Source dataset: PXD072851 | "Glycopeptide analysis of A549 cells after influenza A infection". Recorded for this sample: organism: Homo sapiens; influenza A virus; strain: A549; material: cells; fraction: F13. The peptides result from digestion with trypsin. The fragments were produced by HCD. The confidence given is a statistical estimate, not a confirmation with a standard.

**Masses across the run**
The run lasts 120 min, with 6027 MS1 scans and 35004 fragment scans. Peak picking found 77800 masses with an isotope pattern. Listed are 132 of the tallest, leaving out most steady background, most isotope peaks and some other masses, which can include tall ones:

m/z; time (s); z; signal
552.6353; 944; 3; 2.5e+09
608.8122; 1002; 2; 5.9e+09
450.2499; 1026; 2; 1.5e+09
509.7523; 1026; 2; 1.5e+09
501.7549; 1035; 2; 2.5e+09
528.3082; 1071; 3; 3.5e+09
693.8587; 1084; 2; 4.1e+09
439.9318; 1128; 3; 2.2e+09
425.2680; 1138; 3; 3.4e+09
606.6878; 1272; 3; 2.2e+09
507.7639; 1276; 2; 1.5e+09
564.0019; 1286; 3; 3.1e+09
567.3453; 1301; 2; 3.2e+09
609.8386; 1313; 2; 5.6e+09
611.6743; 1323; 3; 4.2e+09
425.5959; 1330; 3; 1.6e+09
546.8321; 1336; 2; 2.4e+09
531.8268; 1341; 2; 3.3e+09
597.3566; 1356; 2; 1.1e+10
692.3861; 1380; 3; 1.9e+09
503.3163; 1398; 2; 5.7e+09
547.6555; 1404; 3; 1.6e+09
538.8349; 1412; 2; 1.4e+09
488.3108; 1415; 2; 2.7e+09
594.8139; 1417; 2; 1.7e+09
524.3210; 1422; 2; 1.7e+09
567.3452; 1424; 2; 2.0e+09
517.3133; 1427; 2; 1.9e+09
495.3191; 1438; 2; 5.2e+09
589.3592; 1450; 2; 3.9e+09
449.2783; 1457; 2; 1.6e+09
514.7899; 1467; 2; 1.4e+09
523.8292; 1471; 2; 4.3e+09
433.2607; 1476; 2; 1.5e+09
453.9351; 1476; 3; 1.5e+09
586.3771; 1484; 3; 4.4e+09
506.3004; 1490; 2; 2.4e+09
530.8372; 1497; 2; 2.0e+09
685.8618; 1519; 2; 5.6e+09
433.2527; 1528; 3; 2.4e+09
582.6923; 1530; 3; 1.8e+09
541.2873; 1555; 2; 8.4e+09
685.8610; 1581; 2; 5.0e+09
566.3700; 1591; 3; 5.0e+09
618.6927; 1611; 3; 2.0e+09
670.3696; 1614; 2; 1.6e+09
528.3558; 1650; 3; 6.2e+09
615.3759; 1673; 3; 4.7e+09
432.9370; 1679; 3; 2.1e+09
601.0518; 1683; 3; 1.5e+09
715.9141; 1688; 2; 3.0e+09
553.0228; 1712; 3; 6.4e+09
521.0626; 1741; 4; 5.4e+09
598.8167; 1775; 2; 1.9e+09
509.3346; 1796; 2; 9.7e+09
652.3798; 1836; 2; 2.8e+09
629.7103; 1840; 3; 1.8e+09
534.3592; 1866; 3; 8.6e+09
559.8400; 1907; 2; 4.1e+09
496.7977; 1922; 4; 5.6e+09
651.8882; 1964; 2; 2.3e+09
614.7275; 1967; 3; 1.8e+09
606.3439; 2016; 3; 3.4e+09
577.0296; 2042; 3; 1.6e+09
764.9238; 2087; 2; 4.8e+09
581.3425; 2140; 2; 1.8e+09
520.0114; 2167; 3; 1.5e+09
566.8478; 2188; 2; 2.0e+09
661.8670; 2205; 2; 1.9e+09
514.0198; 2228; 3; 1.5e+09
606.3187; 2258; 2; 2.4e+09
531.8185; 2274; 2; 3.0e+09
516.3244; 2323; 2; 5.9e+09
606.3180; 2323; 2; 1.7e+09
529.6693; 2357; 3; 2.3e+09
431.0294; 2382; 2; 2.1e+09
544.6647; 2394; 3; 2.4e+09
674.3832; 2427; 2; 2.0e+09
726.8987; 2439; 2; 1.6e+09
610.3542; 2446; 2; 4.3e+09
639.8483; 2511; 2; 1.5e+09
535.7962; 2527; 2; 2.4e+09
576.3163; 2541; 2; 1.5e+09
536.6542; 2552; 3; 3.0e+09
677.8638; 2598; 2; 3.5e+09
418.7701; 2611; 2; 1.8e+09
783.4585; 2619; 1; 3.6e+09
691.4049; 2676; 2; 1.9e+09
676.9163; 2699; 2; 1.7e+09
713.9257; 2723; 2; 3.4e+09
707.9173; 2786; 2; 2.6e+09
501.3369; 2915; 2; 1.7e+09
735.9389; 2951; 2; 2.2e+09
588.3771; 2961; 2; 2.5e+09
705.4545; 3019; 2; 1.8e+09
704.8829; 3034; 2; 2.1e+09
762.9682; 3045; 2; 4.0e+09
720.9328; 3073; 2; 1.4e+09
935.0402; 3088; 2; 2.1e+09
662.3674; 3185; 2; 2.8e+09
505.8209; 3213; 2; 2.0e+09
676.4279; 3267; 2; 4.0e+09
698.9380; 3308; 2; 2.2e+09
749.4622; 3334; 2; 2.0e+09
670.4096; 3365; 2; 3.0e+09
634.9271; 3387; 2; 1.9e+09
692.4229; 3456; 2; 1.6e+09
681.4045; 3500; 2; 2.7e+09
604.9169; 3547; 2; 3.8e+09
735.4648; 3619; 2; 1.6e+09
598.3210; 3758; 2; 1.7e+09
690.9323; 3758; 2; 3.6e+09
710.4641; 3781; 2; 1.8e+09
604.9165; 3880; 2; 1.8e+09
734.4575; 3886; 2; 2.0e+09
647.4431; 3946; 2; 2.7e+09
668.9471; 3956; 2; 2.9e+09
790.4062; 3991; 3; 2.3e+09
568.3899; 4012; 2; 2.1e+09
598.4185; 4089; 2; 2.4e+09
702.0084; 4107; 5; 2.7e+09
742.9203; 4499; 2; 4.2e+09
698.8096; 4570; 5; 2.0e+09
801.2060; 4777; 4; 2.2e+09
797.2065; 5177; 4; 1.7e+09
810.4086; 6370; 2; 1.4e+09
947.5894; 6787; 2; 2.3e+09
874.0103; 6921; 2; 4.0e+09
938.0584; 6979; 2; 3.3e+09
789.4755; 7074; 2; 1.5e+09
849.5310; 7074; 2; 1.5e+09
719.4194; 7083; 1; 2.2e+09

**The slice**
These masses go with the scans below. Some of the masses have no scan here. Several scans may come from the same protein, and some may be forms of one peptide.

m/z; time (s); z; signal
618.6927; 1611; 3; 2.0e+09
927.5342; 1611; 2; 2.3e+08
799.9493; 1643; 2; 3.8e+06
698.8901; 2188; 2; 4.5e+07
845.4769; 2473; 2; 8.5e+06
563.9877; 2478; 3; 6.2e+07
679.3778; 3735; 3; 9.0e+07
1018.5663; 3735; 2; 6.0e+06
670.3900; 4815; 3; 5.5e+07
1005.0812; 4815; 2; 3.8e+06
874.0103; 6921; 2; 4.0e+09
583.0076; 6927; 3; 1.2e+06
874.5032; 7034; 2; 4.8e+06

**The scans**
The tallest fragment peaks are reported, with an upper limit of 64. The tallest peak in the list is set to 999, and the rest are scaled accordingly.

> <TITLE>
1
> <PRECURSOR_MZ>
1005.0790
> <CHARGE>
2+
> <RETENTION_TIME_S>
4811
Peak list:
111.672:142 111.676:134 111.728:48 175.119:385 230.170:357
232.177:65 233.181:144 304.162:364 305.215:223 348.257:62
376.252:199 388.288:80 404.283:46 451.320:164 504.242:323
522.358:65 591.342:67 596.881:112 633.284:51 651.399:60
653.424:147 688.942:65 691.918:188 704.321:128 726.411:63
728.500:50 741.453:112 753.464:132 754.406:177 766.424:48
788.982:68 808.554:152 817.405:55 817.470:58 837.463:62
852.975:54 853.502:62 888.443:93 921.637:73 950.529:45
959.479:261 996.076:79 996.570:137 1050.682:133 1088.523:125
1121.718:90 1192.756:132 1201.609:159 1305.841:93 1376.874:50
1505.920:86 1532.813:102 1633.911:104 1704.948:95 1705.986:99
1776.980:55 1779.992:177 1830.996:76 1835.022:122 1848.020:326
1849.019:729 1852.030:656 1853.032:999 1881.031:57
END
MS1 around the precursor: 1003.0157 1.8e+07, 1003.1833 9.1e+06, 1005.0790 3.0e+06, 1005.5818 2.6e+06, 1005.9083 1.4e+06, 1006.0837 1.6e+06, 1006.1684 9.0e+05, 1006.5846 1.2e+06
Ions assigned:
mz,ion
175.12,y1 +R
304.16,y2 +E
504.24,y4 +AE
633.28,y5 +E
704.32,y6 +A
817.41,y7 +I
888.44,y8 +A
959.48,y9 +A
1088.52,y10 +E
1201.61,y11 +L
1633.91,y12 +K[+304.2071]
376.25,b1 +[+304.2071]-A
808.55,b2 +K[+304.2071]
921.64,b3 +L
1050.68,b4 +E
1121.72,b5 +A
1192.76,b6 +A
596.88,b6++
1305.84,b7 +I
653.42,b7++
1376.87,b8 +A
688.94,b8++
1505.92,b9 +E
753.46,b9++
788.98,b10++ +A
1705.99,b11 +E
853.50,b11++
348.26,a1
996.08,precursor-H2O++
996.57,precursor-NH3++
305.22,cleaved tag
Suggested sequence: [+304.2071]-AK[+304.2071]LEAAIAEAEER [0.99]
Probable second peptide in the scan: [+304.2071]-AASGYPVK[+304.2071]VPLEVQEADEAK[+304.2071] [z=3] - y1 451.32, y2 522.36, b4 591.34, y3 651.40, b5 754.41, y4 766.42, y5 837.46, b7 950.53, y11 1532.81

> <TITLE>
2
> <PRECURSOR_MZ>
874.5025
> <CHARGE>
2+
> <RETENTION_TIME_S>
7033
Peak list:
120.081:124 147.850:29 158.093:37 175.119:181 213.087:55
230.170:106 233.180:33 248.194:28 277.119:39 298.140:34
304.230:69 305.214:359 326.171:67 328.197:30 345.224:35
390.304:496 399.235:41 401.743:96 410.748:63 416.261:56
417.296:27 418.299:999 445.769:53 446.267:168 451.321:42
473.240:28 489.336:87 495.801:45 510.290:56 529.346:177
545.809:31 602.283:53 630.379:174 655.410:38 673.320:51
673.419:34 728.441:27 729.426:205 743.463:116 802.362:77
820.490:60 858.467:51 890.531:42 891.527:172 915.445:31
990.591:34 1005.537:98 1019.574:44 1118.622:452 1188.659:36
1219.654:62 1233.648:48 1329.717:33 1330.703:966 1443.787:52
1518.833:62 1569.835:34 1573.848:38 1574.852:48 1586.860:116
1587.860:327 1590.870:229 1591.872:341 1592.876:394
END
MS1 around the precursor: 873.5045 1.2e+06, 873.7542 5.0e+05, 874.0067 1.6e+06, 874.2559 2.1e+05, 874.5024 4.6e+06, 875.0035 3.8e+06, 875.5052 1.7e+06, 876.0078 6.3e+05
Ions assigned:
mz,ion
175.12,y1 +R
345.22,y3 +GL
416.26,y4 +A
529.35,y5 +I
729.43,y7 +AQ[+0.9840]
858.47,y8 +E
1005.54,y9 +F
1118.62,y10 +I
1233.65,y11 +D
1330.70,y12 +P
418.30,b1 +[+304.2071]-L
630.38,b3 +PD
743.46,b4 +I
890.53,b5 +F
1019.57,b6 +E
1219.65,b8 +AQ[+0.9840]
158.09,y1-NH3
328.20,y3-NH3
399.24,y4-NH3
390.30,a1
213.09,int(PD)
277.12,int(FE)
326.17,int(PDI)
473.24,int(PDIF)
602.28,int(PDIFE)
673.32,int(PDIFEA)
120.08,imm F
305.21,cleaved tag
Suggested sequence: [+304.2071]-LPDIFEAQ[+0.9840]IAGLR [0.99]

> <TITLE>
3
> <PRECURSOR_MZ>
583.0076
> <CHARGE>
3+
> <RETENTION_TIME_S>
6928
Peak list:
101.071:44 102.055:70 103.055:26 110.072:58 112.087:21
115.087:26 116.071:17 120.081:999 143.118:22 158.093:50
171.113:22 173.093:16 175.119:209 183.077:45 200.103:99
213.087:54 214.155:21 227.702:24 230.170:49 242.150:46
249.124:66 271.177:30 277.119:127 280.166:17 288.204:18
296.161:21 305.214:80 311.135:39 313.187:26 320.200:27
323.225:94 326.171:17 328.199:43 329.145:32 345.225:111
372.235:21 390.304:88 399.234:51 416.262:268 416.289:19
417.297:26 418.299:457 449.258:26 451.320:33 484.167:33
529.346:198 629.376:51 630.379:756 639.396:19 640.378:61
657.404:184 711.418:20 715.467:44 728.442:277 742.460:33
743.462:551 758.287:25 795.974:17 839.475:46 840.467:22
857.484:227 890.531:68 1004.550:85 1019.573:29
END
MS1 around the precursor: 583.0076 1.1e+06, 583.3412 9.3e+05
Against scan 2, this peptide measures about 0.99 Da lighter. Shared peaks include scan 2's b3, b4, b5, b6, y1, y3, y4 and y5. Moved by the same mass: scan 2's y7 to 728.44, y8 to 857.48, y9 to 1004.55.
Ions assigned:
mz,ion
175.12,y1 +R
288.20,y2 +L
345.23,y3 +G
416.26,y4 +A
529.35,y5 +I
657.40,y6 +Q
728.44,y7 +A
857.48,y8 +E
1004.55,y9 +F
418.30,b1 +[+304.2071]-L
630.38,b3 +PD
743.46,b4 +I
890.53,b5 +F
1019.57,b6 +E
158.09,y1-NH3
271.18,y2-NH3
328.20,y3-NH3
399.23,y4-NH3
640.38,y6-NH3
711.42,y7-NH3
839.48,y8-H2O
390.30,a1
715.47,a4
143.12,int(GL-CO)
171.11,int(GL)
200.10,int(AQ)
213.09,int(PD)
214.16,int(QI-CO)
242.15,int(QI)
249.12,int(FE-CO)
277.12,int(FE)
311.14,int(EAQ-H2O)
313.19,int(AQI)
326.17,int(PDI)
329.15,int(EAQ)
101.07,imm Q
102.06,imm E
112.09,imm R-NH3
120.08,imm F
305.21,cleaved tag
Suggested sequence: [+304.2071]-LPDIFEAQIAGLR [0.99]

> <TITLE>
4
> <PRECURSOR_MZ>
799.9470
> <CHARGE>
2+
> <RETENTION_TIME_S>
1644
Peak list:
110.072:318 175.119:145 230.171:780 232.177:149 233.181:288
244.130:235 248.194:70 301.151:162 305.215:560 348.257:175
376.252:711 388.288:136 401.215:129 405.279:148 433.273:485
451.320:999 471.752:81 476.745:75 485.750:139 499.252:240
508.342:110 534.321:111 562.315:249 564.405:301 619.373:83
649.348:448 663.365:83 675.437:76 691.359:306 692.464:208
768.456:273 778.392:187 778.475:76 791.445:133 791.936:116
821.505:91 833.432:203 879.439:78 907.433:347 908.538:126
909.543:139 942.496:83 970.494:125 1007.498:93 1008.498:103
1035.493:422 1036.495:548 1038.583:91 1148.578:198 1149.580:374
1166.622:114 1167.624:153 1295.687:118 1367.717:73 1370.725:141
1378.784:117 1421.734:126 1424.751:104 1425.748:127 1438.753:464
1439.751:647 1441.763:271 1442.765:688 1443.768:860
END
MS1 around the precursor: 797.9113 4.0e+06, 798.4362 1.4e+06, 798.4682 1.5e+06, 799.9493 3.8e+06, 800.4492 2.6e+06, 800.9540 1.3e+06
Ions assigned:
mz,ion
451.32,y1 +K[+304.2071]
564.41,y2 +I
692.46,y3 +Q
821.51,y4 +E
908.54,y5 +S
1166.62,y7 +EE
433.27,b1 +[+304.2071]-Q
562.32,b2 +E
691.36,b3 +E
778.39,b4 +S
907.43,b5 +E
1035.49,b6 +Q
1148.58,b7 +I
675.44,y3-NH3
405.28,a1
534.32,a2
663.37,a3
879.44,a5
1007.50,a6
305.22,cleaved tag
909.54,y5 isotope
1008.50,a6 isotope
1036.50,b6 isotope
1167.62,y7 isotope
Suggested sequence: [+304.2071]-QEESEQIK[+304.2071] [0.99]

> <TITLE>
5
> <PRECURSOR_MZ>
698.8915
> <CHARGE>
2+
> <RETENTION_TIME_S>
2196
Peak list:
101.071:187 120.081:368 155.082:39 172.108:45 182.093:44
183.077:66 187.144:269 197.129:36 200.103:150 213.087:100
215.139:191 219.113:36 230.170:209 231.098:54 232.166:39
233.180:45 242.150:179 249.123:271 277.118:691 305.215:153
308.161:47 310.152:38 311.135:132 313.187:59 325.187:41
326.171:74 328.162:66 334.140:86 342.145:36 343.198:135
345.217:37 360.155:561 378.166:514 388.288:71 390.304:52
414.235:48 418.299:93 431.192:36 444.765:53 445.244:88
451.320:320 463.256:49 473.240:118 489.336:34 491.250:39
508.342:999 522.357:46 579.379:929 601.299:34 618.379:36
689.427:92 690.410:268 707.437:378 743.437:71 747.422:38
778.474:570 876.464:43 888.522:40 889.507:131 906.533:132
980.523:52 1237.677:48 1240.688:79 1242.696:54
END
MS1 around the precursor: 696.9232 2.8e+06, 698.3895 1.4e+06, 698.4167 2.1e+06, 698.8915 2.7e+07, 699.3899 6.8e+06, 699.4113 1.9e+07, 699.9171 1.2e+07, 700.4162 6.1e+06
Ions assigned:
mz,ion
451.32,y1 +K[+304.2071]
508.34,y2 +G
579.38,y3 +A
707.44,y4 +Q
778.47,y5 +A
906.53,y6 +Q
277.12,b2 +FE
378.17,b3 +T
491.25,b4 +L
689.43,y4-H2O
690.41,y4-NH3
889.51,y6-NH3
360.16,b3-H2O
473.24,b4-H2O
601.30,b5-H2O
249.12,a2
463.26,a4
172.11,int(QA-CO)
187.14,int(TL-CO)
197.13,int(TL-H2O)
200.10,int(QA)
213.09,int(ET-H2O)
215.14,int(TL)
231.10,int(ET)
242.15,int(LQ)
313.19,int(LQA)
325.19,int(TLQ-H2O)
328.16,int(QAQ)
343.20,int(TLQ)
414.24,int(TLQA)
101.07,imm Q
120.08,imm F
305.22,cleaved tag
Suggested sequence: FETLQAQAGK[+304.2071] [0.99]

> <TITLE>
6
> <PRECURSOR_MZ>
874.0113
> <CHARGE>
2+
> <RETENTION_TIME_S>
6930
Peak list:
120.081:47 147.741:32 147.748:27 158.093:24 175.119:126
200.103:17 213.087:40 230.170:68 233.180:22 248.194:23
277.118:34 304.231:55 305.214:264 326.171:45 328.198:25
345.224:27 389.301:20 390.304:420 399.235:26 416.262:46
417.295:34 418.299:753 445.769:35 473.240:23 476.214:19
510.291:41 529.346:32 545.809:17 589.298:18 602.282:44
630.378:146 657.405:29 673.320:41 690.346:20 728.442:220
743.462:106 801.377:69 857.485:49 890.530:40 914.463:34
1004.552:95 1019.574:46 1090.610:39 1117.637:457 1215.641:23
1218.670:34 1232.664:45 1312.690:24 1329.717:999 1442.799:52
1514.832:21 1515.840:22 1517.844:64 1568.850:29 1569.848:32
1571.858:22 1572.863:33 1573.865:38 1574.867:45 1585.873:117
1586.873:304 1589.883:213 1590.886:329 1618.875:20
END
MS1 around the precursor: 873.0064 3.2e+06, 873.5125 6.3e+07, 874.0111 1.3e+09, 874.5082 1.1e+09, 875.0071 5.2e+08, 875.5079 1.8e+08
The same neutral mass as scan 3, at another charge and at about the same time. Recurring here: that scan's y1, y3, y4, y5, y6, y7, y8 and y9.
Ions assigned:
mz,ion
175.12,y1 +R
345.22,y3 +GL
416.26,y4 +A
529.35,y5 +I
657.41,y6 +Q
728.44,y7 +A
857.49,y8 +E
1004.55,y9 +F
1117.64,y10 +I
1232.66,y11 +D
1329.72,y12 +P
418.30,b1 +[+304.2071]-L
630.38,b3 +PD
743.46,b4 +I
890.53,b5 +F
1019.57,b6 +E
1090.61,b7 +A
1218.67,b8 +Q
158.09,y1-NH3
328.20,y3-NH3
399.24,y4-NH3
1215.64,y11-NH3
1312.69,y12-NH3
390.30,a1
200.10,int(AQ)
213.09,int(PD)
277.12,int(FE)
326.17,int(PDI)
473.24,int(PDIF)
476.21,int(FEAQ)
602.28,int(PDIFE)
673.32,int(PDIFEA)
120.08,imm F
305.21,cleaved tag
Suggested sequence: [+304.2071]-LPDIFEAQIAGLR [0.99]

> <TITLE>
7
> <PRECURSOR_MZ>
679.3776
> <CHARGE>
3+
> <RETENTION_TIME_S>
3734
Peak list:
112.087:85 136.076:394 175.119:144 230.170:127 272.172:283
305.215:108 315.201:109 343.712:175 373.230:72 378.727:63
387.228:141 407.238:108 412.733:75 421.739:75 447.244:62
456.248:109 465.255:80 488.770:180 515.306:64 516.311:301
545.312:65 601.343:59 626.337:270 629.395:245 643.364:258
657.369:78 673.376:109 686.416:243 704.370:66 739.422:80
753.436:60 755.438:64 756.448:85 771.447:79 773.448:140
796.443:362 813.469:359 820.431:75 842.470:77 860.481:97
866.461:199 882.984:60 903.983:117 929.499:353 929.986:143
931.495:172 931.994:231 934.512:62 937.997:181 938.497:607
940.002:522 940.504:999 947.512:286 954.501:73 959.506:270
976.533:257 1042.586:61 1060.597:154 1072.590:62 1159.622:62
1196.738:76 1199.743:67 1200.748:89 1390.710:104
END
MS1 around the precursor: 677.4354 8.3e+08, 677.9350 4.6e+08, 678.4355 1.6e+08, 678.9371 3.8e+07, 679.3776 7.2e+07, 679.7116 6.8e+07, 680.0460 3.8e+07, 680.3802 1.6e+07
Ions assigned:
mz,ion
175.12,y1 +R
272.17,y2 +P
515.31,y4 +SR
643.36,y6 +GA
756.45,y7 +L
378.73,y7++
813.47,y8 +G
407.24,y8++
976.53,y9 +Y
488.77,y9++
545.31,y10++ +L
704.37,y14++
516.31,b3 +[+304.2071]-PGG
629.40,b4 +L
686.42,b5 +G
773.45,b6 +S
860.48,b7 +S
947.51,b8 +S
1060.60,b9 +L
882.98,b16++
626.34,y6-NH3
739.42,y7-NH3
796.44,y8-NH3
959.51,y9-NH3
1072.59,y10-NH3
1159.62,y11-NH3
1390.71,y14-NH3
755.44,b6-H2O
842.47,b7-H2O
929.50,b8-H2O
1042.59,b9-H2O
673.38,precursor-H2O+++
112.09,imm R-NH3
136.08,imm Y
305.22,cleaved tag
Suggested sequence: [+304.2071]-PGGLGSSSLYGLGASRPR [0.99]

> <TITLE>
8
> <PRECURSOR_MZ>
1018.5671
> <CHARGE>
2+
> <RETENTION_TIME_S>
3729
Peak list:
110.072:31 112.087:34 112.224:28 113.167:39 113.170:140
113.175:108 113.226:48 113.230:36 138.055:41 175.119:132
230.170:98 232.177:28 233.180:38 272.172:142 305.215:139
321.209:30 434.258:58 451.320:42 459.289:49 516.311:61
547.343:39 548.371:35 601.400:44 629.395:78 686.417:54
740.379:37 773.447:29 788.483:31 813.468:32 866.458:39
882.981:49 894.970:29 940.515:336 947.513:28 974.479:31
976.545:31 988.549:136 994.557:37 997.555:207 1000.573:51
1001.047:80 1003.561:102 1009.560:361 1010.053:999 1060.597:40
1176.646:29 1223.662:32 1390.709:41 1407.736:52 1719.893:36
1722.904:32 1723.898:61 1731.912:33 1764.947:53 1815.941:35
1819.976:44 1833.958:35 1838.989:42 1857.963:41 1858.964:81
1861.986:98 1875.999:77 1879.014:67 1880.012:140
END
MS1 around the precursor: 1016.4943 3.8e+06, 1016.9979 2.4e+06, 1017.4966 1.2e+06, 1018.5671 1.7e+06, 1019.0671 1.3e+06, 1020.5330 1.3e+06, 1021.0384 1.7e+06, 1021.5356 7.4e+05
The same neutral mass as scan 7, in a different charge state and at about the same time. Shared peaks include that scan's b5, b6, b8, b9, b16++, y1, y2 and y8.
Ions assigned:
mz,ion
175.12,y1 +R
272.17,y2 +P
813.47,y8
1176.65,y11 +SLY
1407.74,y14 +GSS
459.29,b2 +[+304.2071]-PG
516.31,b3 +G
629.40,b4 +L
686.42,b5 +G
773.45,b6 +S
947.51,b8 +SS
1060.60,b9 +L
1223.66,b10 +Y
1764.95,b16
882.98,b16++
1390.71,y14-NH3
601.40,a4
1009.56,precursor-H2O++
1010.05,precursor-NH3++
112.09,imm R-NH3
305.22,cleaved tag
Suggested sequence: [+304.2071]-PGGLGSSSLYGLGASRPR [0.99]

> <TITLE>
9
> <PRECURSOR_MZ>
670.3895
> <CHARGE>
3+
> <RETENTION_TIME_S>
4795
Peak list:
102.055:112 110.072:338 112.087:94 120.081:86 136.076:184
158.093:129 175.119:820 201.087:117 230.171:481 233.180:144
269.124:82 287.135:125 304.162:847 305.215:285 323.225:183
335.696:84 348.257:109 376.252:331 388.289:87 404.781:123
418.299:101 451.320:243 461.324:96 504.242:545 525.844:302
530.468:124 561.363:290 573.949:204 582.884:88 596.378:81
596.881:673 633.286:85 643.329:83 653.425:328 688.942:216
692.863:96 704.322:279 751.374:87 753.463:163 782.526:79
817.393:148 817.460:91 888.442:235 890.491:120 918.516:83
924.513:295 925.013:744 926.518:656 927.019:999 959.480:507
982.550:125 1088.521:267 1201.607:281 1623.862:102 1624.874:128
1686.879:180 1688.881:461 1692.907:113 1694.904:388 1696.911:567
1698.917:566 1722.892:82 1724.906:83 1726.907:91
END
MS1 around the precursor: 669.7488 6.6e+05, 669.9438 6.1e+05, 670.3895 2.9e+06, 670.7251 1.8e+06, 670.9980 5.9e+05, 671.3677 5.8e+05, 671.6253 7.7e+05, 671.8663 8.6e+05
The same neutral mass as scan 1, in a different charge state and at about the same time. Shared peaks include that scan's y2, y4, y5, y6, y8, y9, y10 and y11.
Ions assigned:
mz,ion
175.12,y1 +R
304.16,y2 +E
504.24,y4 +AE
633.29,y5 +E
704.32,y6 +A
888.44,y8 +AI
959.48,y9 +A
1088.52,y10 +E
1201.61,y11 +L
817.46,y12++ +K[+304.2071]
376.25,b1 +[+304.2071]-A
404.78,b2++ +K[+304.2071]
461.32,b3++ +L
525.84,b4++ +E
561.36,b5++ +A
596.88,b6++ +A
653.43,b7++ +I
688.94,b8++ +A
753.46,b9++ +E
158.09,y1-NH3
287.14,y2-NH3
348.26,a1
201.09,int(EA)
102.06,imm E
112.09,imm R-NH3
305.22,cleaved tag
Suggested sequence: [+304.2071]-AK[+304.2071]LEAAIAEAEER [0.99]

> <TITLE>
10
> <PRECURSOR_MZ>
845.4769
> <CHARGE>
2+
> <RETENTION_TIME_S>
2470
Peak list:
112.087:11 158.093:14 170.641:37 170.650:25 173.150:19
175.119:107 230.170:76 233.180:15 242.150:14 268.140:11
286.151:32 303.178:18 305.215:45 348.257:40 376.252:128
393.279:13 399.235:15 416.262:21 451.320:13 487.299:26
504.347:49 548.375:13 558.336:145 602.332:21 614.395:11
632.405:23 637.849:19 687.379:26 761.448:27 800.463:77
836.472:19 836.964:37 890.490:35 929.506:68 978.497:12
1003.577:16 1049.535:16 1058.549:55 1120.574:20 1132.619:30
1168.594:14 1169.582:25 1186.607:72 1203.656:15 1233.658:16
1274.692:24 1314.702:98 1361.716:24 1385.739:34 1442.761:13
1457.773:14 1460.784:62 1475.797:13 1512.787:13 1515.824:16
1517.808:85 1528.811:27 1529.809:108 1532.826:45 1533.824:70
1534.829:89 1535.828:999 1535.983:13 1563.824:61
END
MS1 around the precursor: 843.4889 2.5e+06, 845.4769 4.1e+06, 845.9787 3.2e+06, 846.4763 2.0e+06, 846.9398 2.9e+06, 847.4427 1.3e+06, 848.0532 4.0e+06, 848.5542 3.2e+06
Ions assigned:
mz,ion
175.12,y1 +R
303.18,y2 +Q
416.26,y3 +L
487.30,y4 +A
558.34,y5 +A
687.38,y6 +E
800.46,y7 +L
929.51,y8 +E
1058.55,y9 +E
1186.61,y10 +Q
504.35,b2 +AK[+304.2071]
632.41,b3 +Q
761.45,b4 +E
890.49,b5 +E
1003.58,b6 +L
1132.62,b7 +E
1203.66,b8 +A
602.33,b8++
1274.69,b9 +A
637.85,b9++
1515.82,b11 +LQ
158.09,y1-NH3
286.15,y2-NH3
399.24,y3-NH3
1168.59,y10-H2O
1169.58,y10-NH3
614.40,b3-H2O
836.47,precursor-H2O++
836.96,precursor-NH3++
112.09,imm R-NH3
305.22,cleaved tag
Suggested sequence: AK[+304.2071]QEELEAALQR [0.99]

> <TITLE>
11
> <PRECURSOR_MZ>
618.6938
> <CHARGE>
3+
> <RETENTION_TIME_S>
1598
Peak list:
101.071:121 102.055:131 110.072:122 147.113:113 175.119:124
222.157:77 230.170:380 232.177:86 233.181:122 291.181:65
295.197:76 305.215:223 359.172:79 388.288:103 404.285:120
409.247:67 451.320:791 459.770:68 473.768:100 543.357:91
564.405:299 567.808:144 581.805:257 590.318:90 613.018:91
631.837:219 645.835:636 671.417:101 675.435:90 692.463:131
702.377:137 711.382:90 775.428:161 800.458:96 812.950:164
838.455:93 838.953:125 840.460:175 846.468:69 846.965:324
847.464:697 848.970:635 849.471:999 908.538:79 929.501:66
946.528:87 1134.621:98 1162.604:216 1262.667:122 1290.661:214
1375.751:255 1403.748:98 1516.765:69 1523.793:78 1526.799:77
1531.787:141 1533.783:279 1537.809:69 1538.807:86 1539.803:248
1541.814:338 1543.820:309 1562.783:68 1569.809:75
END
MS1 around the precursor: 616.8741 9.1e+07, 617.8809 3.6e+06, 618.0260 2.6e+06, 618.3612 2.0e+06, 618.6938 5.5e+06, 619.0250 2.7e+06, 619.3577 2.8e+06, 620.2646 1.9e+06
Compared with scan 4, this peptide measures about 255.18 Da heavier. Shared peaks include that scan's y1, y2, y3 and y5. Moved by the same mass: that scan's b3 to 946.53 (b5 here), b5 to 1162.60 (b7 here), b6 to 1290.66 (b8 here), b7 to 1403.75 (b9 here).
Ions assigned:
mz,ion
451.32,y1 +K[+304.2071]
564.41,y2 +I
692.46,y3 +Q
908.54,y5 +SE
404.29,b1 +[+304.2071]-V
409.25,b4++ +RQE
946.53,b5 +E
473.77,b5++
1162.60,b7 +SE
581.81,b7++
1290.66,b8 +Q
645.84,b8++
1403.75,b9 +I
702.38,b9++
675.44,y3-NH3
543.36,b2-NH3
671.42,b3-NH3
800.46,b4-NH3
929.50,b5-NH3
1262.67,a8
1375.75,a9
613.02,precursor-NH3+++
101.07,imm Q
102.06,imm E
305.22,cleaved tag
Suggested sequence: [+304.2071]-VRQEESEQIK[+304.2071] [0.99]

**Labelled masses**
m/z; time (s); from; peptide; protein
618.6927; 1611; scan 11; [+304.2071]-VRQEESEQIK[+304.2071]; KRT7 (or a close relative)
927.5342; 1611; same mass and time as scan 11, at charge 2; [+304.2071]-VRQEESEQIK[+304.2071]; KRT7 (or a close relative)
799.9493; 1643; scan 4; [+304.2071]-QEESEQIK[+304.2071]; KRT7 (or a close relative)
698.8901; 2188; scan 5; FETLQAQAGK[+304.2071]; KRT7 (or a close relative)
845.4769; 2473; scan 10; AK[+304.2071]QEELEAALQR; KRT7 (or a close relative)
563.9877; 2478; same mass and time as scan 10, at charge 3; AK[+304.2071]QEELEAALQR; KRT7 (or a close relative)
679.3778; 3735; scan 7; [+304.2071]-PGGLGSSSLYGLGASRPR; KRT7 (or a close relative)
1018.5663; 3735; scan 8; [+304.2071]-PGGLGSSSLYGLGASRPR; KRT7 (or a close relative)
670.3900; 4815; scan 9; [+304.2071]-AK[+304.2071]LEAAIAEAEER; KRT7 (or a close relative)
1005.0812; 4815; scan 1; [+304.2071]-AK[+304.2071]LEAAIAEAEER; KRT7 (or a close relative)
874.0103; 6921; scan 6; [+304.2071]-LPDIFEAQIAGLR; KRT7 (or a close relative)
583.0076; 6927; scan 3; [+304.2071]-LPDIFEAQIAGLR; KRT7 (or a close relative)
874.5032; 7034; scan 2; [+304.2071]-LPDIFEAQ[+0.9840]IAGLR; KRT7 (or a close relative)

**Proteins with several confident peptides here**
- Scans 1, 2, 3, 4, 5, 6, 7, 8, 9, 10 and 11: 7 peptides of Keratin, type II cytoskeletal 7 (KRT7, P08729). These scans cover residues 31-48, 87-96, 137-149, 287-296, 330-342 and 352-363 of its 469 residues.